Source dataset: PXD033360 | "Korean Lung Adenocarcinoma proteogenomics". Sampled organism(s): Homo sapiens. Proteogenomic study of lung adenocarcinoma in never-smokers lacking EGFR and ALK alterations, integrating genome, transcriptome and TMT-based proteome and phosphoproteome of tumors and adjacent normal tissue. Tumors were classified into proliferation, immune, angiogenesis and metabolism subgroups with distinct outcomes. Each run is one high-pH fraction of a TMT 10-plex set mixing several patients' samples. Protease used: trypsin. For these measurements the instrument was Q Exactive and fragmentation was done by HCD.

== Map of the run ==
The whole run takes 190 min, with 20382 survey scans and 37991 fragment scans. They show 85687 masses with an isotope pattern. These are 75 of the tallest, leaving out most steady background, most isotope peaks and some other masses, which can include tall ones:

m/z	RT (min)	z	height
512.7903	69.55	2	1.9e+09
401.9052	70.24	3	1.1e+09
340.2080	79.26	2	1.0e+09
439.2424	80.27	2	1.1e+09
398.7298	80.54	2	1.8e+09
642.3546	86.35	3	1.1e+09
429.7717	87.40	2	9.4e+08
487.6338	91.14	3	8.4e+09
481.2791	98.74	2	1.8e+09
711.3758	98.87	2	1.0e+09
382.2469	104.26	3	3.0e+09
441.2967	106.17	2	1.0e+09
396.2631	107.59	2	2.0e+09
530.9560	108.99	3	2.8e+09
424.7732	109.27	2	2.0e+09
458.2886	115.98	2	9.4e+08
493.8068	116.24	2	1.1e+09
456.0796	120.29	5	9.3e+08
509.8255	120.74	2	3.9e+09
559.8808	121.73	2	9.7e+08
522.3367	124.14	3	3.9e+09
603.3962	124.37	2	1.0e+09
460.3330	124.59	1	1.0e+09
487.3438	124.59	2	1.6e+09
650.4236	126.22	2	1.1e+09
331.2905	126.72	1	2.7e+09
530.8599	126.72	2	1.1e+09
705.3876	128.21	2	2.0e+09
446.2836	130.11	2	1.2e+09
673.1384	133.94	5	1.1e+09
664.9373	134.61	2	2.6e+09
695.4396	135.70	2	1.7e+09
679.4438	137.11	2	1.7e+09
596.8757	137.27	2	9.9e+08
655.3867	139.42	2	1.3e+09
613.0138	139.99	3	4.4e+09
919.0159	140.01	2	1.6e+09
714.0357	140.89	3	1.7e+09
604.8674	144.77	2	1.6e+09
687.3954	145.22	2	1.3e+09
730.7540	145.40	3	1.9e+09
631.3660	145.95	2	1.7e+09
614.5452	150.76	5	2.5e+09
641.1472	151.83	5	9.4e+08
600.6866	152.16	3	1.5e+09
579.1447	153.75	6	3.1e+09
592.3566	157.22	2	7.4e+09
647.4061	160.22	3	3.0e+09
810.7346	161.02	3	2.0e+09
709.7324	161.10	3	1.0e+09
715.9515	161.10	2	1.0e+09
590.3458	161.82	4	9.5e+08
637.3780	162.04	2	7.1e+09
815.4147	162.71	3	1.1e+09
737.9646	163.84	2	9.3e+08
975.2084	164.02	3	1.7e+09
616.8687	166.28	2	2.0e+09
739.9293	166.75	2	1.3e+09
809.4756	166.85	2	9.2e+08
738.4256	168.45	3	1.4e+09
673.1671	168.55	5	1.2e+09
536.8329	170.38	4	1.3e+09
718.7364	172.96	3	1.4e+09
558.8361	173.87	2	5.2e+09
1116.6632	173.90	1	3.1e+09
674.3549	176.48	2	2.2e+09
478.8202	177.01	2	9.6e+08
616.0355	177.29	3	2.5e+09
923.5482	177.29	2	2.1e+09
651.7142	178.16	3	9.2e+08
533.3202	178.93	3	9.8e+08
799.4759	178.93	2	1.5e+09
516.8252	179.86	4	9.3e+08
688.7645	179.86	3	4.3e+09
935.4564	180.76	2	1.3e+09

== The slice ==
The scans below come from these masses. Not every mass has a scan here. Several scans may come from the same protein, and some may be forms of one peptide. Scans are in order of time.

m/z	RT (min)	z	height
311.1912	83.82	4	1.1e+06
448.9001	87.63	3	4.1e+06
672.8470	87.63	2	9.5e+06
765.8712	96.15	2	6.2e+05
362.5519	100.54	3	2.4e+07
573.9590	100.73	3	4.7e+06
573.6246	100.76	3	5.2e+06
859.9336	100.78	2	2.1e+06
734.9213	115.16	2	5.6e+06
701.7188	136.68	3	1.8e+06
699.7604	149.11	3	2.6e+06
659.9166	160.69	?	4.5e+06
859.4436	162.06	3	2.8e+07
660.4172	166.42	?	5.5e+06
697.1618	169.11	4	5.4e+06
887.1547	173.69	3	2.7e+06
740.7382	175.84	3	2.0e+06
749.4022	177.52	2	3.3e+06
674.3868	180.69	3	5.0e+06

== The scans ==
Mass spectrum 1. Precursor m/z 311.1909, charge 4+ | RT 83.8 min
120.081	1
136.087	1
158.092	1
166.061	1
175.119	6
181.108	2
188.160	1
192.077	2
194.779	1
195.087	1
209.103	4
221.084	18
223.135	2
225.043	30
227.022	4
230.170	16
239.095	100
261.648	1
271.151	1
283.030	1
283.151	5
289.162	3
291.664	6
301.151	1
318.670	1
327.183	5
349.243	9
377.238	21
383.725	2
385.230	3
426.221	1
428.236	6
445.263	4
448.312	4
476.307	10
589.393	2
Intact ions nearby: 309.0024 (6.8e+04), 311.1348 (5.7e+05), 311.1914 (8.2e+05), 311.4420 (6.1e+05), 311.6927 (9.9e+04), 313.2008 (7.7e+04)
Peak assignments: [(175.12, "y1+"), (445.26, "y4+"), (223.14, "y4++"), (291.66, "y5++"), (194.78, "y5+++"), (327.18, "y6++"), (383.73, "y7++"), (377.24, "b1+"), (476.31, "b2+"), (589.39, "b3+"), (158.09, "y1-NH3+"), (428.24, "y4-NH3+"), (283.15, "y5-NH3++"), (318.67, "y6-NH3++"), (349.24, "a1+"), (448.31, "a2+"), (271.15, "internal GGR"), (120.08, "imm F"), (230.17, "whole tag")]
Best candidate: [TMT6plex]-FVLAHGGRR (99%)

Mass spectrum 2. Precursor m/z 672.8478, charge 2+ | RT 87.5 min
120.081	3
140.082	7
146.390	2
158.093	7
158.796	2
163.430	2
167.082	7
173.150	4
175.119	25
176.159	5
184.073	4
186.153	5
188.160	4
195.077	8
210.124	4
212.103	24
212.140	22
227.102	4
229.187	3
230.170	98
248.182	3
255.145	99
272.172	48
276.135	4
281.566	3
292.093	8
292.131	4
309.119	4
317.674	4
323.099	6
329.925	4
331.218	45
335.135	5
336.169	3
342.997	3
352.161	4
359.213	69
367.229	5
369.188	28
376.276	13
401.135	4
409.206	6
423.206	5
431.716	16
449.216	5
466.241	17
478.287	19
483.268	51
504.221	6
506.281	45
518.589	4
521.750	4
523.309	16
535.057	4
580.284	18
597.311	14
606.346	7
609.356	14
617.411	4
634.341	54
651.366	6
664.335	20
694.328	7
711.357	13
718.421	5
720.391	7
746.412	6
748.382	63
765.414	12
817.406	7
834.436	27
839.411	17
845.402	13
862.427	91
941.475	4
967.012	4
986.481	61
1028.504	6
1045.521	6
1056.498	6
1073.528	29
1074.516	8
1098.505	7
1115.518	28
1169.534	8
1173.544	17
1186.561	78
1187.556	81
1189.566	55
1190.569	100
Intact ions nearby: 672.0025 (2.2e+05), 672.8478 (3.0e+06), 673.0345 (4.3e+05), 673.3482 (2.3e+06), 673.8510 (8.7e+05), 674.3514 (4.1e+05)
Peak assignments: [(175.12, "y1+"), (272.17, "y2+"), (483.27, "y4+"), (597.31, "y5+"), (711.36, "y6+"), (839.41, "y7+"), (986.48, "y8+"), (359.21, "b1+"), (506.28, "b2+"), (634.34, "b3+"), (748.38, "b4+"), (862.43, "b5+"), (1073.53, "b7+"), (158.09, "y1-NH3+"), (255.15, "y2-NH3+"), (369.19, "y3-NH3+"), (466.24, "y4-NH3+"), (580.28, "y5-NH3+"), (694.33, "y6-NH3+"), (845.40, "b5-NH3+"), (941.48, "b6-H2O+"), (1056.50, "b7-NH3+"), (331.22, "a1+"), (478.29, "a2+"), (606.35, "a3+"), (720.39, "a4+"), (834.44, "a5+"), (1045.52, "a7+"), (664.34, "p-NH3++"), (212.10, "internal NP"), (276.14, "internal FQ"), (504.22, "internal FQNN"), (120.08, "imm F"), (230.17, "whole tag")]
Best candidate: [TMT6plex]-EFQNNPNPR (99%)

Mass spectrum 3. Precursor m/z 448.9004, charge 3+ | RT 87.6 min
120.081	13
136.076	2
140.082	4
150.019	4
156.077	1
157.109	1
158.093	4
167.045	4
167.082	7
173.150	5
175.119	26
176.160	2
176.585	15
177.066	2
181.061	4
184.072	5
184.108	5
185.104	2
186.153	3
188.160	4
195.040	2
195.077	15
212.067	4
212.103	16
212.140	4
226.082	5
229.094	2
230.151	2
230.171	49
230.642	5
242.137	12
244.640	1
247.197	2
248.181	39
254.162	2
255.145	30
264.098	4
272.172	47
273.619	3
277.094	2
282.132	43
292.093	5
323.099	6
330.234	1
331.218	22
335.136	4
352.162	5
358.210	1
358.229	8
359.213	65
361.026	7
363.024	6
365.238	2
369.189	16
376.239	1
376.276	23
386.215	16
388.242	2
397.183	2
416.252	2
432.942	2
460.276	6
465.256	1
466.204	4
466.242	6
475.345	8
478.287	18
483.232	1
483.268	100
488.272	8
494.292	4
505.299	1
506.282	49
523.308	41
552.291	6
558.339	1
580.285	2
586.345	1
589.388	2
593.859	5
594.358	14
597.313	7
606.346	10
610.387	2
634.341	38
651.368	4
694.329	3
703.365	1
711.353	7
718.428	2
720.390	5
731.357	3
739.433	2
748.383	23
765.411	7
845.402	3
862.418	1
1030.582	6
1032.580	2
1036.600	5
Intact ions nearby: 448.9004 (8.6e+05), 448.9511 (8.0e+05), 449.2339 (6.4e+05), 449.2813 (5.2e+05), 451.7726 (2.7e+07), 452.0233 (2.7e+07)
Same neutral mass as scan 2, at another charge and at about the same time. The peaks in common include scan 2's b2+, b3+, b4+, y1+, y2+, y4+, y5+ and y6+.
Peak assignments: [(175.12, "y1+"), (272.17, "y2+"), (386.22, "y3+"), (483.27, "y4+"), (242.14, "y4++"), (597.31, "y5+"), (711.35, "y6+"), (359.21, "b1+"), (506.28, "b2+"), (634.34, "b3+"), (748.38, "b4+"), (157.11, "y1-H2O+"), (158.09, "y1-NH3+"), (254.16, "y2-H2O+"), (255.15, "y2-NH3+"), (369.19, "y3-NH3+"), (465.26, "y4-H2O+"), (466.24, "y4-NH3+"), (580.29, "y5-NH3+"), (694.33, "y6-NH3+"), (488.27, "b2-H2O+"), (731.36, "b4-NH3+"), (845.40, "b5-NH3+"), (331.22, "a1+"), (478.29, "a2+"), (606.35, "a3+"), (720.39, "a4+"), (184.11, "internal NP-CO"), (212.10, "internal NP"), (229.09, "internal NN"), (120.08, "imm F"), (230.17, "whole tag")]
Best candidate: [TMT6plex]-EFQNNPNPR (99%)

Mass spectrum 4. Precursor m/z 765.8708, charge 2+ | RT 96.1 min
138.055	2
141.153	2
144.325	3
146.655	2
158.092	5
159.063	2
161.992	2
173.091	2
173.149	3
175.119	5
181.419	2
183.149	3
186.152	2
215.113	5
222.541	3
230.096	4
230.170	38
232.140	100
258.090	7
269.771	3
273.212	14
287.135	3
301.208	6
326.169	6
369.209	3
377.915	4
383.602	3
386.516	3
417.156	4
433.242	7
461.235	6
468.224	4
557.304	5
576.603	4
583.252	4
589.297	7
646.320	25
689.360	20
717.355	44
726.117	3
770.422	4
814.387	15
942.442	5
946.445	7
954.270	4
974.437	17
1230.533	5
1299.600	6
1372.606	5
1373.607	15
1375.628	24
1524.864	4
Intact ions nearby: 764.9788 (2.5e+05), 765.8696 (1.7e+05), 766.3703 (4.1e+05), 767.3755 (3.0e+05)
Peak assignments: [(175.12, "y1+"), (232.14, "y2+"), (557.30, "y5+"), (814.39, "y7+"), (942.44, "y9+"), (1230.53, "y11+"), (301.21, "b1+"), (461.24, "b2+"), (589.30, "b3+"), (646.32, "b4+"), (717.36, "b5+"), (974.44, "b7+"), (1299.60, "b10+"), (158.09, "y1-NH3+"), (215.11, "y2-NH3+"), (273.21, "a1+"), (433.24, "a2+"), (689.36, "a5+"), (946.45, "a7+"), (230.10, "internal PC[Carbamidomethyl]-CO"), (258.09, "internal PC[Carbamidomethyl]"), (326.17, "internal PID"), (417.16, "internal C[Carbamidomethyl]QGA"), (468.22, "internal PC[Carbamidomethyl]PI"), (583.25, "internal PC[Carbamidomethyl]PID"), (230.17, "whole tag")]
Best candidate: [TMT6plex]-AC[Carbamidomethyl]QGAPC[Carbamidomethyl]PIDGR (99%)

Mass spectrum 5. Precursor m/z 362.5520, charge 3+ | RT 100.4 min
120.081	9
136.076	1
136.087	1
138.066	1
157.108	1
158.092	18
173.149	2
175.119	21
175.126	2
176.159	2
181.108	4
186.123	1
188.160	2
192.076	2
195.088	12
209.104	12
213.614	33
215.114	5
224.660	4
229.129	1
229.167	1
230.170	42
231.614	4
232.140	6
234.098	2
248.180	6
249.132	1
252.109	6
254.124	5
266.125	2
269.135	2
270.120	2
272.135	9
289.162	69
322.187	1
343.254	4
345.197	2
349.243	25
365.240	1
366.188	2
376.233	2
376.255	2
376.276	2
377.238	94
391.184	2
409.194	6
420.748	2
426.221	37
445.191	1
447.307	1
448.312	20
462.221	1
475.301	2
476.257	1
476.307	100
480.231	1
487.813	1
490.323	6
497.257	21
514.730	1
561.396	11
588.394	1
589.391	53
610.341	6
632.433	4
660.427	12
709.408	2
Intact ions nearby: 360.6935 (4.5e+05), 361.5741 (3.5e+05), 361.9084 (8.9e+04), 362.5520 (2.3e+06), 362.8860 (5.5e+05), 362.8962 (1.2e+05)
Relative to scan 1, this peptide measures about 156.10 Da lighter. Recurring here: that scan's b1+, b2+, b3+ and y1+. Moved by the same mass, divided by the ion's charge: that scan's y4+ to 289.16 (y3+ here), y5++ to 213.61 (y4++ here), y6++ to 249.13 (y5++ here).
Peak assignments: [(175.12, "y1+"), (232.14, "y2+"), (289.16, "y3+"), (426.22, "y4+"), (213.61, "y4++"), (497.26, "y5+"), (249.13, "y5++"), (610.34, "y6+"), (709.41, "y7+"), (377.24, "b1+"), (476.31, "b2+"), (589.39, "b3+"), (660.43, "b4+"), (157.11, "y1-H2O+"), (158.09, "y1-NH3+"), (215.11, "y2-NH3+"), (272.14, "y3-NH3+"), (409.19, "y4-NH3+"), (480.23, "y5-NH3+"), (349.24, "a1+"), (448.31, "a2+"), (561.40, "a3+"), (632.43, "a4+"), (181.11, "internal AH-CO"), (195.09, "internal HG"), (209.10, "internal AH"), (252.11, "internal HGG"), (266.13, "internal AHG"), (322.19, "internal LAH"), (120.08, "imm F"), (230.17, "whole tag")]
Best candidate: [TMT6plex]-FVLAHGGR (99%)

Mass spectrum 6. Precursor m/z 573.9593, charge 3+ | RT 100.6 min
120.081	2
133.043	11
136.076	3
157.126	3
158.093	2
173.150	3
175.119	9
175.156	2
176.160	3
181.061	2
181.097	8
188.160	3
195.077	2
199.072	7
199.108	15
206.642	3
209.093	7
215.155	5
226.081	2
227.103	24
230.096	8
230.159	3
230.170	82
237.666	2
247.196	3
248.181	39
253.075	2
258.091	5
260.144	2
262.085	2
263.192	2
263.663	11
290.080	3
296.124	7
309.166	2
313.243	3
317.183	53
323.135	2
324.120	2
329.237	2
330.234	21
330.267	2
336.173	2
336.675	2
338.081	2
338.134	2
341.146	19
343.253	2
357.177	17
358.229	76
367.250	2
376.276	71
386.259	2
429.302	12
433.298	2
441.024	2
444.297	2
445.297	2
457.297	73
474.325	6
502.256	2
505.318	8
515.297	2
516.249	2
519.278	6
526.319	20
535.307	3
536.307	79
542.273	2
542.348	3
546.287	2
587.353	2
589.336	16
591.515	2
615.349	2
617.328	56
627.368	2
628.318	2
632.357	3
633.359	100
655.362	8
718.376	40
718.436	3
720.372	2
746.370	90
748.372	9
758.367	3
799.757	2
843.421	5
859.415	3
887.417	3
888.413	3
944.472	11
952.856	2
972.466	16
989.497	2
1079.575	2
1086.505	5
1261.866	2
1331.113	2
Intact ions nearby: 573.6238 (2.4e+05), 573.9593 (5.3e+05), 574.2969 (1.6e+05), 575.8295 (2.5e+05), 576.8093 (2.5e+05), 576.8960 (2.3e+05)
Peak assignments: [(376.28, "y1+"), (536.31, "y2+"), (633.36, "y3+"), (317.18, "y3++"), (358.23, "b1+"), (457.30, "b2+"), (617.33, "b3+"), (746.37, "b4+"), (843.42, "b5+"), (972.47, "b6+"), (1086.51, "b7+"), (519.28, "y2-NH3+"), (260.14, "y2-NH3++"), (615.35, "y3-H2O+"), (859.42, "y5-NH3+"), (330.23, "a1+"), (429.30, "a2+"), (589.34, "a3+"), (718.38, "a4+"), (944.47, "a6+"), (199.11, "internal EP-CO"), (209.09, "internal EP-H2O"), (227.10, "internal EP"), (230.10, "internal PC[Carbamidomethyl]-CO"), (258.09, "internal PC[Carbamidomethyl]"), (262.09, "internal C[Carbamidomethyl]E-CO"), (290.08, "internal C[Carbamidomethyl]E"), (323.14, "internal PEN-H2O"), (341.15, "internal PEN"), (133.04, "imm C(cam)"), (230.17, "whole tag")]
Best candidate: [TMT6plex]-QVC[Carbamidomethyl]EPENPC[Carbamidomethyl]K[TMT6plex] isolated at M+1 (99%)

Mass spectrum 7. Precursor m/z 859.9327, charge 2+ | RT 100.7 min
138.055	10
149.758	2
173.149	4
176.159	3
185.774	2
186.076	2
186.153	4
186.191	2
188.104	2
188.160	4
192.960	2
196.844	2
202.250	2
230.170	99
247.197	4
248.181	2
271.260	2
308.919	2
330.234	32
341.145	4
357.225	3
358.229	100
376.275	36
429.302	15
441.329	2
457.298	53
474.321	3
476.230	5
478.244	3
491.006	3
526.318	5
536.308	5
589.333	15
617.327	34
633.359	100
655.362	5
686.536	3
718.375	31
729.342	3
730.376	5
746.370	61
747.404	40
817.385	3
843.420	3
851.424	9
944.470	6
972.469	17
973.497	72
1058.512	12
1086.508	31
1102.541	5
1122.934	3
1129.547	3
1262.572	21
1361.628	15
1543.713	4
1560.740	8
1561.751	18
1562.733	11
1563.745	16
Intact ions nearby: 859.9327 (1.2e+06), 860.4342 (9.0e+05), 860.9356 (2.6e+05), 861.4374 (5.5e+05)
Peak assignments: [(376.28, "y1+"), (536.31, "y2+"), (633.36, "y3+"), (747.40, "y4+"), (973.50, "y6+"), (1102.54, "y7+"), (1262.57, "y8+"), (1361.63, "y9+"), (358.23, "b1+"), (457.30, "b2+"), (617.33, "b3+"), (746.37, "b4+"), (843.42, "b5+"), (972.47, "b6+"), (1086.51, "b7+"), (730.38, "y4-NH3+"), (478.24, "y6-H2O++"), (729.34, "b4-NH3+"), (330.23, "a1+"), (429.30, "a2+"), (589.33, "a3+"), (718.38, "a4+"), (944.47, "a6+"), (1058.51, "a7+"), (851.42, "p-NH3++"), (341.15, "internal PEN"), (230.17, "whole tag")]
Best candidate: [TMT6plex]-QVC[Carbamidomethyl]EPENPC[Carbamidomethyl]K[TMT6plex] (99%)

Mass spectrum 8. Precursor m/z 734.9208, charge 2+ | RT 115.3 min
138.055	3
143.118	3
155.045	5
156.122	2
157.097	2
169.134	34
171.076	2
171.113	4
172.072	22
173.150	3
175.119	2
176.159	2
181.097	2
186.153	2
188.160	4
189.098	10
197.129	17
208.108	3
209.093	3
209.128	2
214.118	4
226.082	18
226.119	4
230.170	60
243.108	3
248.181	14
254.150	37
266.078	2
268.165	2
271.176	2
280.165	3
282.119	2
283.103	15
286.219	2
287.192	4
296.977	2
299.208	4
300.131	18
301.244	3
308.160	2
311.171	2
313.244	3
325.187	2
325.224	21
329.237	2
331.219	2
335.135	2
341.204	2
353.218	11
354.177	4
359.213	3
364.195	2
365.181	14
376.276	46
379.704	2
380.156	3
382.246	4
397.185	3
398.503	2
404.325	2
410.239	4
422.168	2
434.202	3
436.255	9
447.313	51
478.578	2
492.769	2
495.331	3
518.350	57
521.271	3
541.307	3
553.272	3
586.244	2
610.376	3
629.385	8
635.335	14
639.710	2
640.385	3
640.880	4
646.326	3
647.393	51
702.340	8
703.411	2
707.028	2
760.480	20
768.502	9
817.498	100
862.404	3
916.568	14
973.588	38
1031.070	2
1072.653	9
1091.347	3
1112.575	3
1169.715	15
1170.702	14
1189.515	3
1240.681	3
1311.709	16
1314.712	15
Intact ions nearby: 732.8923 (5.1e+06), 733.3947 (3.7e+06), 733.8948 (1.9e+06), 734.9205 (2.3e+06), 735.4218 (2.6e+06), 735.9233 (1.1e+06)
Peak assignments: [(376.28, "y1+"), (447.31, "y2+"), (518.35, "y3+"), (647.39, "y4+"), (760.48, "y5+"), (817.50, "y6+"), (916.57, "y7+"), (973.59, "y8+"), (1072.65, "y9+"), (1169.72, "y10+"), (172.07, "b2+"), (300.13, "b3+"), (397.19, "b4+"), (553.27, "b6+"), (629.39, "y4-H2O+"), (640.39, "y11-H2O++"), (640.88, "y11-NH3++"), (155.05, "b2-NH3+"), (282.12, "b3-H2O+"), (283.10, "b3-NH3+"), (380.16, "b4-NH3+"), (143.12, "internal GL-CO"), (157.10, "internal VG"), (169.13, "internal PV-CO"), (171.11, "internal GL"), (197.13, "internal PV"), (214.12, "internal GVG"), (226.12, "internal QP"), (243.11, "internal NQ"), (254.15, "internal PVG"), (325.19, "internal QPV"), (353.22, "internal PVGV"), (410.24, "internal PVGVG"), (230.17, "whole tag")]
Best candidate: GNQPVGVGLEAAK[TMT6plex] (99%)

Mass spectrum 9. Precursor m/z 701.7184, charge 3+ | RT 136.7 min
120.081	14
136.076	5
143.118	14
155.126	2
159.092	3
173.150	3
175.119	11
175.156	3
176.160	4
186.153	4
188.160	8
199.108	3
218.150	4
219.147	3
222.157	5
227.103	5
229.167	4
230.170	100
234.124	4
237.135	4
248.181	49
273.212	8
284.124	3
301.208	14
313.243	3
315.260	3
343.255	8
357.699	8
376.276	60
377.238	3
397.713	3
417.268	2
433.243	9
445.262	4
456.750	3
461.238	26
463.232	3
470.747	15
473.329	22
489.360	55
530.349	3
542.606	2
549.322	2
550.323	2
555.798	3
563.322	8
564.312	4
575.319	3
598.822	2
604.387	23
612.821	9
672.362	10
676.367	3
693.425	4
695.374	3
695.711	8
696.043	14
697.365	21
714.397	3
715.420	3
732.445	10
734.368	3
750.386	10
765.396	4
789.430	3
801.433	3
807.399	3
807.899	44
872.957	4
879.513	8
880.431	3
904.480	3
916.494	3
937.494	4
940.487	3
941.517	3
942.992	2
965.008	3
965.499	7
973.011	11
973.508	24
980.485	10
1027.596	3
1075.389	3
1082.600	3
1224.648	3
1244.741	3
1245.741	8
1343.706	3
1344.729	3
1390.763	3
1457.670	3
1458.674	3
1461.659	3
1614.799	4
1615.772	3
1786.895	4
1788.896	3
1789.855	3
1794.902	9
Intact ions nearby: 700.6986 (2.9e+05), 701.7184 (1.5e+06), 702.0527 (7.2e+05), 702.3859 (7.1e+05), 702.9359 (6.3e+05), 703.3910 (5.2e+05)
Peak assignments: [(376.28, "y1+"), (489.36, "y2+"), (604.39, "y3+"), (732.45, "y4+"), (879.51, "y5+"), (301.21, "b1+"), (461.24, "b2+"), (714.40, "b4+"), (357.70, "b4++"), (940.49, "b6+"), (470.75, "b6++"), (555.80, "b8++"), (612.82, "b9++"), (750.39, "b11++"), (1614.80, "b12+"), (807.90, "b12++"), (715.42, "y4-NH3+"), (697.37, "b4-NH3+"), (397.71, "b5-NH3++"), (980.49, "b7-NH3+"), (273.21, "a1+"), (433.24, "a2+"), (695.71, "p-H2O+++"), (696.04, "p-NH3+++"), (199.11, "internal PE-CO"), (227.10, "internal PE"), (284.12, "internal PEG"), (120.08, "imm F"), (230.17, "whole tag")]
Best candidate: [TMT6plex]-AC[Carbamidomethyl]PRPEGLNFQDLK[TMT6plex] (99%)

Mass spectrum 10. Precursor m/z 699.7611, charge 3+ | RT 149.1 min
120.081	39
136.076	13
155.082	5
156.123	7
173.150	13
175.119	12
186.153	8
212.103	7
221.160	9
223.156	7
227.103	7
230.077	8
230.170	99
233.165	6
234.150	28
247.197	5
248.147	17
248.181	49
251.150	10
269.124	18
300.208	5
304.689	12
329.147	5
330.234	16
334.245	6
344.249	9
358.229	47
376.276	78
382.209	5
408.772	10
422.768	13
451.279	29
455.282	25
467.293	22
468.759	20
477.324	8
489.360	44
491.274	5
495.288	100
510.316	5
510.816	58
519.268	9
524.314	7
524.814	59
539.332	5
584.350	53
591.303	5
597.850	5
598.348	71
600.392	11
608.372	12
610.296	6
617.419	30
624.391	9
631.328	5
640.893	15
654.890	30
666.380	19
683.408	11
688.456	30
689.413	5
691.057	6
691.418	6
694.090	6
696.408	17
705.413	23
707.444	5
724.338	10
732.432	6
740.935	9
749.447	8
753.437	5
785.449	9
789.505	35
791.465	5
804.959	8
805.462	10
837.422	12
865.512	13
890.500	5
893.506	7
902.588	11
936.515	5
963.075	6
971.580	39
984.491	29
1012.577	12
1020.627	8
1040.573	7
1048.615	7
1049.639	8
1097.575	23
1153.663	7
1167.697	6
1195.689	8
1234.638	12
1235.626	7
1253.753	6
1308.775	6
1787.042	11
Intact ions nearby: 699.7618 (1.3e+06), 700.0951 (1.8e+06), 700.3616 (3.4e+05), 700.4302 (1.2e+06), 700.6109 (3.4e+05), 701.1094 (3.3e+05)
Peak assignments: [(376.28, "y1+"), (489.36, "y2+"), (617.42, "y3+"), (688.46, "y4+"), (789.51, "y5+"), (902.59, "y6+"), (1253.75, "y9+"), (358.23, "b1+"), (422.77, "b3++"), (451.28, "b4++"), (1048.62, "b5+"), (524.81, "b5++"), (1195.69, "b6+"), (598.35, "b6++"), (1308.78, "b7+"), (654.89, "b7++"), (705.41, "b8++"), (740.94, "b9++"), (804.96, "b10++"), (600.39, "y3-NH3+"), (696.41, "b8-H2O++"), (330.23, "a1+"), (1020.63, "a5+"), (1167.70, "a6+"), (694.09, "p-NH3+++"), (120.08, "imm F"), (230.17, "whole tag"), (805.46, "b10++ 13C")]
Best candidate: [TMT6plex]-QK[TMT6plex]EGFFLTAQLK[TMT6plex] (99%)

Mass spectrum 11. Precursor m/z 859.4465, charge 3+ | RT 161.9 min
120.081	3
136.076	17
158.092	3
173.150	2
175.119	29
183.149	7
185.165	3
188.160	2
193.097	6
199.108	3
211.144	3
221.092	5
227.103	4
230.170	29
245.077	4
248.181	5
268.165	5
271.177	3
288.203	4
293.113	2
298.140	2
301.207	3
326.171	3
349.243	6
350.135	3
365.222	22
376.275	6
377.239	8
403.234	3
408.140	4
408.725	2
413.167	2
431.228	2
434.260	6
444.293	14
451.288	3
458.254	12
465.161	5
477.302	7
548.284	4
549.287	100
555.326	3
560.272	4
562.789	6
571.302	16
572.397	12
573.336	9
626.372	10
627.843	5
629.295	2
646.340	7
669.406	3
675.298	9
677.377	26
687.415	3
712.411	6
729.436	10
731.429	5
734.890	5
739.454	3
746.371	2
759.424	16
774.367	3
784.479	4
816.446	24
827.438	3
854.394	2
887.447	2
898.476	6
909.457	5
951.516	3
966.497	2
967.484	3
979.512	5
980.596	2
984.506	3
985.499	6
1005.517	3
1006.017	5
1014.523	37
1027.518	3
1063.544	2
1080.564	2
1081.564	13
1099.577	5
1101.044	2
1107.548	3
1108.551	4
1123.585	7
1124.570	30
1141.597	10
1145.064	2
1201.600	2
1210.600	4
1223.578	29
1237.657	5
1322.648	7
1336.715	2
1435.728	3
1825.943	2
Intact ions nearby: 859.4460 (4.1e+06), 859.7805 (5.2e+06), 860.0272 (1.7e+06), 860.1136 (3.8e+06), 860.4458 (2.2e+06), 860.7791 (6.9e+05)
Peak assignments: [(175.12, "y1+"), (288.20, "y2+"), (444.29, "y4+"), (573.34, "y5+"), (729.44, "y6+"), (365.22, "y6++"), (458.25, "y8++"), (1141.60, "y10+"), (571.30, "y10++"), (627.84, "y11++"), (677.38, "y12++"), (734.89, "y13++"), (909.46, "y16++"), (1014.52, "y18++"), (377.24, "b1+"), (434.26, "b2+"), (549.29, "b3+"), (646.34, "b4+"), (759.42, "b5+"), (816.45, "b6+"), (979.51, "b7+"), (1108.55, "b8+"), (1223.58, "b9+"), (1322.65, "b10+"), (1435.73, "b11+"), (1145.06, "b19++"), (1201.60, "b20++"), (158.09, "y1-NH3+"), (271.18, "y2-NH3+"), (555.33, "y5-H2O+"), (712.41, "y6-NH3+"), (827.44, "y7-NH3+"), (898.48, "y8-NH3+"), (1027.52, "y9-NH3+"), (1123.59, "y10-H2O+"), (1124.57, "y10-NH3+"), (562.79, "y10-NH3++"), (1237.66, "y11-NH3+"), (1336.72, "y12-NH3+"), (1005.52, "y18-H2O++"), (1006.02, "y18-NH3++"), (349.24, "a1+"), (731.43, "a5+"), (951.52, "a7+"), (183.15, "internal PL-CO"), (193.10, "internal GY-CO"), (199.11, "internal PE-CO"), (211.14, "internal PL"), (221.09, "internal GY"), (227.10, "internal PE"), (245.08, "internal ED"), (268.17, "internal PLG"), (293.11, "internal YE"), (298.14, "internal PEA"), (326.17, "internal DPL"), (350.14, "internal GYE"), (408.14, "internal YED"), (413.17, "internal PEAD"), (431.23, "internal PLGY"), (465.16, "internal GYED"), (560.27, "internal PLGYE"), (675.30, "internal PLGYED"), (120.08, "imm F"), (136.08, "imm Y"), (230.17, "whole tag")]
Best candidate: [TMT6plex]-FGDPLGYEDVIPEADREGVIR (99%)
Likely co-fragmented peptide: [TMT6plex]-APLDIPVPDPVK[TMT6plex], charge 2, m/z 860.03; its peaks: y1+ 376.28, y3+ 572.40, b4+ 626.37, b5+ 739.45, y5+ 784.48, y7+ 980.60

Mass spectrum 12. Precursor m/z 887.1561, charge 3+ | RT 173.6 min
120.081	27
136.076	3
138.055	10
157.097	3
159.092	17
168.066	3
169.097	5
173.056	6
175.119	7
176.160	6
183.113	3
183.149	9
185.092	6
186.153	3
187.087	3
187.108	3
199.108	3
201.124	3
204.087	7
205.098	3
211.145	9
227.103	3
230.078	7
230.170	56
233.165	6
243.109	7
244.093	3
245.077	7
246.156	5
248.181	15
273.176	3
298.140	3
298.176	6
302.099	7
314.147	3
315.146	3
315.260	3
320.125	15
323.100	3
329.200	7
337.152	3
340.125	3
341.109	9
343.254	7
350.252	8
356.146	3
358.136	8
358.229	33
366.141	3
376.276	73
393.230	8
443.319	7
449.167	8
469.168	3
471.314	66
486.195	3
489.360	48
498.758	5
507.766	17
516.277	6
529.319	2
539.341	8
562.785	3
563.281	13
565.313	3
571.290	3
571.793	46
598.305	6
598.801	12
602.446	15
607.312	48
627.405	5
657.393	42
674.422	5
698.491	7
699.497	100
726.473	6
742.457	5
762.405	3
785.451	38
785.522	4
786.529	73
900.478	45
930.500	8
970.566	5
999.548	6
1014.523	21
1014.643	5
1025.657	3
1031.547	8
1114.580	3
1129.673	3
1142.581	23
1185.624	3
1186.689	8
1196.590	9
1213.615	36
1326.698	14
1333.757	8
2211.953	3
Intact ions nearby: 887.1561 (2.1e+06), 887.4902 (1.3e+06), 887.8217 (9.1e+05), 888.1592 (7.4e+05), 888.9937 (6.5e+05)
Peak assignments: [(376.28, "y1+"), (489.36, "y2+"), (602.45, "y3+"), (699.50, "y4+"), (350.25, "y4++"), (786.53, "y5+"), (1014.64, "y7+"), (1129.67, "y8+"), (1186.69, "y9+"), (1333.76, "y10+"), (358.23, "b1+"), (471.31, "b2+"), (657.39, "b3+"), (785.45, "b4+"), (900.48, "b5+"), (1014.52, "b6+"), (1142.58, "b7+"), (1213.62, "b8+"), (1326.70, "b9+"), (1196.59, "b8-NH3+"), (443.32, "a2+"), (1114.58, "a7+"), (1185.62, "a8+"), (157.10, "internal SP-CO"), (169.10, "internal VS-H2O"), (173.06, "internal GD"), (183.15, "internal PL-CO"), (185.09, "internal SP"), (187.11, "internal VS"), (205.10, "internal FG"), (211.15, "internal PL"), (230.08, "internal DN"), (243.11, "internal NQ"), (244.09, "internal QD"), (245.08, "internal DE"), (298.18, "internal SPL"), (302.10, "internal GDE"), (314.15, "internal NQA"), (315.15, "internal WQ"), (320.13, "internal FGD"), (358.14, "internal QDN"), (449.17, "internal FGDE"), (486.20, "internal QDNQ"), (120.08, "imm F"), (159.09, "imm W"), (230.17, "whole tag")]
Best candidate: [TMT6plex]-QIWQDNQALFGDEVSPLLK[TMT6plex] (99%)

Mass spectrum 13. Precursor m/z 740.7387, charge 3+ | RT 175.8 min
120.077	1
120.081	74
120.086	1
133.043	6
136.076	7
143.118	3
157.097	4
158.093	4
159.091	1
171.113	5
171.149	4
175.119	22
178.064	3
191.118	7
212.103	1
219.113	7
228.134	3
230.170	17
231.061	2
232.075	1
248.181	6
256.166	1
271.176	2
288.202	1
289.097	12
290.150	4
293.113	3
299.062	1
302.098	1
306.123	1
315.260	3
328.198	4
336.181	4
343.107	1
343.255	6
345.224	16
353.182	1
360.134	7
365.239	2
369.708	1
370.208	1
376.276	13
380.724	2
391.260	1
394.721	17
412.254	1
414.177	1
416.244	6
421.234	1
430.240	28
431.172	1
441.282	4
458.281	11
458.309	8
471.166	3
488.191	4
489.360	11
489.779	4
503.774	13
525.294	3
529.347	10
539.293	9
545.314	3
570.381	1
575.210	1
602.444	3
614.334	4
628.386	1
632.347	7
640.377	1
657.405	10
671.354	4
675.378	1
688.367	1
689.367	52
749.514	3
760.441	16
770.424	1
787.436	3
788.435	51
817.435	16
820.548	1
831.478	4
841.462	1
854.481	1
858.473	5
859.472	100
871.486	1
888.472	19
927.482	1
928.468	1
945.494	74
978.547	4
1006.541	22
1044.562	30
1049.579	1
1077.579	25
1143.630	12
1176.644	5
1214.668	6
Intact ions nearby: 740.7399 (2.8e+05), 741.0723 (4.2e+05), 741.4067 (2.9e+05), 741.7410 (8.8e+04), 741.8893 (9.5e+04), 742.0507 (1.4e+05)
Peak assignments: [(175.12, "y1+"), (288.20, "y2+"), (345.22, "y3+"), (458.31, "y4+"), (529.35, "y5+"), (657.41, "y6+"), (817.44, "y7+"), (888.47, "y8+"), (945.49, "y9+"), (1044.56, "y10+"), (1143.63, "y11+"), (1214.67, "y12+"), (343.26, "b1+"), (458.28, "b2+"), (545.31, "b3+"), (632.35, "b4+"), (689.37, "b5+"), (788.44, "b6+"), (859.47, "b7+"), (1006.54, "b8+"), (1077.58, "b9+"), (1176.64, "b10+"), (158.09, "y1-NH3+"), (271.18, "y2-NH3+"), (328.20, "y3-NH3+"), (441.28, "y4-NH3+"), (640.38, "y6-NH3+"), (928.47, "y9-NH3+"), (614.33, "b4-H2O+"), (671.35, "b5-H2O+"), (770.42, "b6-H2O+"), (841.46, "b7-H2O+"), (315.26, "a1+"), (760.44, "a6+"), (831.48, "a7+"), (978.55, "a8+"), (1049.58, "a9+"), (143.12, "internal VA-CO"), (157.10, "internal GV"), (171.11, "internal VA"), (191.12, "internal AF-CO"), (219.11, "internal AF"), (228.13, "internal GVA"), (232.08, "internal AC[Carbamidomethyl]"), (256.17, "internal VVG"), (289.10, "internal C[Carbamidomethyl]Q"), (290.15, "internal AFA"), (360.13, "internal AC[Carbamidomethyl]Q"), (370.21, "internal QALG"), (431.17, "internal AC[Carbamidomethyl]QA"), (120.08, "imm F"), (133.04, "imm C(cam)"), (230.17, "whole tag")]
Best candidate: [TMT6plex]-LDSSGVAFAVVGAC[Carbamidomethyl]QALGLR (99%)

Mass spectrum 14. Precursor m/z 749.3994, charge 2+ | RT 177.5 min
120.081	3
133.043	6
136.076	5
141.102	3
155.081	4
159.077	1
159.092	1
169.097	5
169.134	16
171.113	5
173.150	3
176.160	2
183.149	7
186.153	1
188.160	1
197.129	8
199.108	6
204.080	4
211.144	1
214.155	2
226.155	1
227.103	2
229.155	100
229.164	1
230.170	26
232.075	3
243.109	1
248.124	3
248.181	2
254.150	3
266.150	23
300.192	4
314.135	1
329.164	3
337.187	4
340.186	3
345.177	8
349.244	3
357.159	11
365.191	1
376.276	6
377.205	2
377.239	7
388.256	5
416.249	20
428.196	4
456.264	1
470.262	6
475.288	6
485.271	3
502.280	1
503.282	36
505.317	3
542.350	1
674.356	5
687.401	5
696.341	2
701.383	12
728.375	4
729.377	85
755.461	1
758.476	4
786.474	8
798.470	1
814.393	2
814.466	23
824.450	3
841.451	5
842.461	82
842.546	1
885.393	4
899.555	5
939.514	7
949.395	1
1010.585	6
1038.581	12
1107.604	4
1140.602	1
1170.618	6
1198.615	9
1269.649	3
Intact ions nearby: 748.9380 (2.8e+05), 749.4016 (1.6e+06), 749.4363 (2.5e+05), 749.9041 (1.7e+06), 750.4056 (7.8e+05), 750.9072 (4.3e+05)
Peak assignments: [(229.16, "y2+"), (300.19, "y3+"), (416.25, "b1+"), (503.28, "b2+"), (729.38, "b4+"), (842.46, "b5+"), (939.51, "b6+"), (1038.58, "b7+"), (1198.62, "b8+"), (1269.65, "b9+"), (211.14, "y2-H2O+"), (485.27, "b2-H2O+"), (824.45, "b5-H2O+"), (388.26, "a1+"), (475.29, "a2+"), (701.38, "a4+"), (814.47, "a5+"), (1010.59, "a7+"), (1170.62, "a8+"), (141.10, "internal AP-CO"), (169.10, "internal AP"), (169.13, "internal PV-CO"), (197.13, "internal PV"), (199.11, "internal PE-CO"), (204.08, "internal C[Carbamidomethyl]A-CO"), (227.10, "internal PE"), (232.08, "internal C[Carbamidomethyl]A"), (314.14, "internal SPE"), (340.19, "internal PEL"), (357.16, "internal PVC[Carbamidomethyl]"), (428.20, "internal PVC[Carbamidomethyl]A"), (696.34, "internal PELPVC[Carbamidomethyl]"), (133.04, "imm C(cam)"), (159.09, "imm W"), (230.17, "whole tag")]
Best candidate: [TMT6plex]-WSPELPVC[Carbamidomethyl]API (99%)

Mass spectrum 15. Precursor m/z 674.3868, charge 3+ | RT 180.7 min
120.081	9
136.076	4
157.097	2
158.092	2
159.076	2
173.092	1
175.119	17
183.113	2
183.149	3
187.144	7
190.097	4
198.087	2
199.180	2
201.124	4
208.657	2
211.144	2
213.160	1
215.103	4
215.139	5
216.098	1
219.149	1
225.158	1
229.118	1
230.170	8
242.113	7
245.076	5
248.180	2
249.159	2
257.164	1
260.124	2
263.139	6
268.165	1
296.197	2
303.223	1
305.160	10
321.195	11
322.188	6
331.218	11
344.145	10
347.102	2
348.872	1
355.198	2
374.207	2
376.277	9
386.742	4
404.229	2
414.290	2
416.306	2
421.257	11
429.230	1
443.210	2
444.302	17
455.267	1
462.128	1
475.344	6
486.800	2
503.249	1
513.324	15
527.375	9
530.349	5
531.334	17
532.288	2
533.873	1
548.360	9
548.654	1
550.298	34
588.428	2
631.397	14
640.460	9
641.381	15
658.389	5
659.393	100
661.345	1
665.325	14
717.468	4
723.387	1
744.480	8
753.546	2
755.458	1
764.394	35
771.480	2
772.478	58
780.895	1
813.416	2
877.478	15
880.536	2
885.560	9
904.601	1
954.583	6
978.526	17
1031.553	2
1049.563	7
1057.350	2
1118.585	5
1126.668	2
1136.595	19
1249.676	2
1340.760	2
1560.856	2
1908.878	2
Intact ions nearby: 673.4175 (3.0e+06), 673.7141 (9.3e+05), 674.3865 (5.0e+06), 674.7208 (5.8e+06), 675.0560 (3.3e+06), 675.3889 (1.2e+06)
Peak assignments: [(175.12, "y1+"), (322.19, "y2+"), (421.26, "y3+"), (550.30, "y4+"), (665.33, "y5+"), (764.39, "y6+"), (877.48, "y7+"), (978.53, "y8+"), (1049.56, "y9+"), (1136.60, "y10+"), (1249.68, "y11+"), (331.22, "b1+"), (444.30, "b2+"), (531.33, "b3+"), (659.39, "b4+"), (772.48, "b5+"), (885.56, "b6+"), (158.09, "y1-NH3+"), (305.16, "y2-NH3+"), (404.23, "y3-NH3+"), (532.29, "y4-H2O+"), (1031.55, "y9-H2O+"), (1118.59, "y10-H2O+"), (513.32, "b3-H2O+"), (641.38, "b4-H2O+"), (954.58, "b7-H2O+"), (1126.67, "b9-H2O+"), (303.22, "a1+"), (416.31, "a2+"), (631.40, "a4+"), (744.48, "a5+"), (159.08, "internal SA"), (173.09, "internal AT"), (183.11, "internal IS-H2O"), (187.14, "internal TL-CO"), (198.09, "internal SQ-H2O"), (201.12, "internal IS"), (213.16, "internal LV"), (215.10, "internal VD"), (215.14, "internal TL"), (216.10, "internal SQ"), (229.12, "internal EV"), (242.11, "internal SAT-H2O"), (245.08, "internal DE"), (260.12, "internal SAT"), (344.15, "internal VDE"), (120.08, "imm F"), (230.17, "whole tag")]
Best candidate: [TMT6plex]-TISQLLSATLVDEVFR (99%)

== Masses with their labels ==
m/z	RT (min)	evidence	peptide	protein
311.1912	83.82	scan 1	[TMT6plex]-FVLAHGGRR	PAPSS2
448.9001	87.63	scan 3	[TMT6plex]-EFQNNPNPR	ITGAM
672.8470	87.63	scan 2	[TMT6plex]-EFQNNPNPR	ITGAM
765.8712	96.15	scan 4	[TMT6plex]-AC[Carbamidomethyl]QGAPC[Carbamidomethyl]PIDGR	THBS2
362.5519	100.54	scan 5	[TMT6plex]-FVLAHGGR	PAPSS2
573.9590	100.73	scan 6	[TMT6plex]-QVC[Carbamidomethyl]EPENPC[Carbamidomethyl]K[TMT6plex] isolated at M+1	THBS2
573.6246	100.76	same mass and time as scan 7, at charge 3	[TMT6plex]-QVC[Carbamidomethyl]EPENPC[Carbamidomethyl]K[TMT6plex]	THBS2
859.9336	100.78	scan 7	[TMT6plex]-QVC[Carbamidomethyl]EPENPC[Carbamidomethyl]K[TMT6plex]	THBS2
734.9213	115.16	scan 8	GNQPVGVGLEAAK[TMT6plex]	THBS2
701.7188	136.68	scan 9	[TMT6plex]-AC[Carbamidomethyl]PRPEGLNFQDLK[TMT6plex]	RPA2
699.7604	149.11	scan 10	[TMT6plex]-QK[TMT6plex]EGFFLTAQLK[TMT6plex]	THBS2
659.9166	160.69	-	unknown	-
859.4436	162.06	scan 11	[TMT6plex]-FGDPLGYEDVIPEADREGVIR	ITGAM
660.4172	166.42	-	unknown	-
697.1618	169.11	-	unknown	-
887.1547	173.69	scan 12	[TMT6plex]-QIWQDNQALFGDEVSPLLK[TMT6plex]	NELFB (or a close relative)
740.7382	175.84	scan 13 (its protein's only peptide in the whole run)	[TMT6plex]-LDSSGVAFAVVGAC[Carbamidomethyl]QALGLR	MEN1 (rests on one peptide)
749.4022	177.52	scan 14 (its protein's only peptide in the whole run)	[TMT6plex]-WSPELPVC[Carbamidomethyl]API	APOH (rests on one peptide)
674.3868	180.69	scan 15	[TMT6plex]-TISQLLSATLVDEVFR	RPA2

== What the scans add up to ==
- Scans 1 and 5: 2 peptides of Bifunctional 3'-phosphoadenosine 5'-phosphosulfate synthase 2 (PAPSS2, O95340). These scans cover residues 316-324 of its 614 residues.
- Scans 2, 3 and 11: 2 peptides of Integrin alpha-M (ITGAM, P11215). These scans cover residues 204-212 and 262-282 of its 1152 residues.
- Scans 4, 6, 7, 8 and 10: 4 peptides of Thrombospondin-2 (THBS2, P35442). These scans cover residues 80-91, 485-496, 628-640 and 644-653 of its 1172 residues.
- Scans 9 and 15: 2 peptides of Replication protein A 32 kDa subunit (RPA2, P15927). These scans cover residues 50-65 and 218-231 of its 270 residues.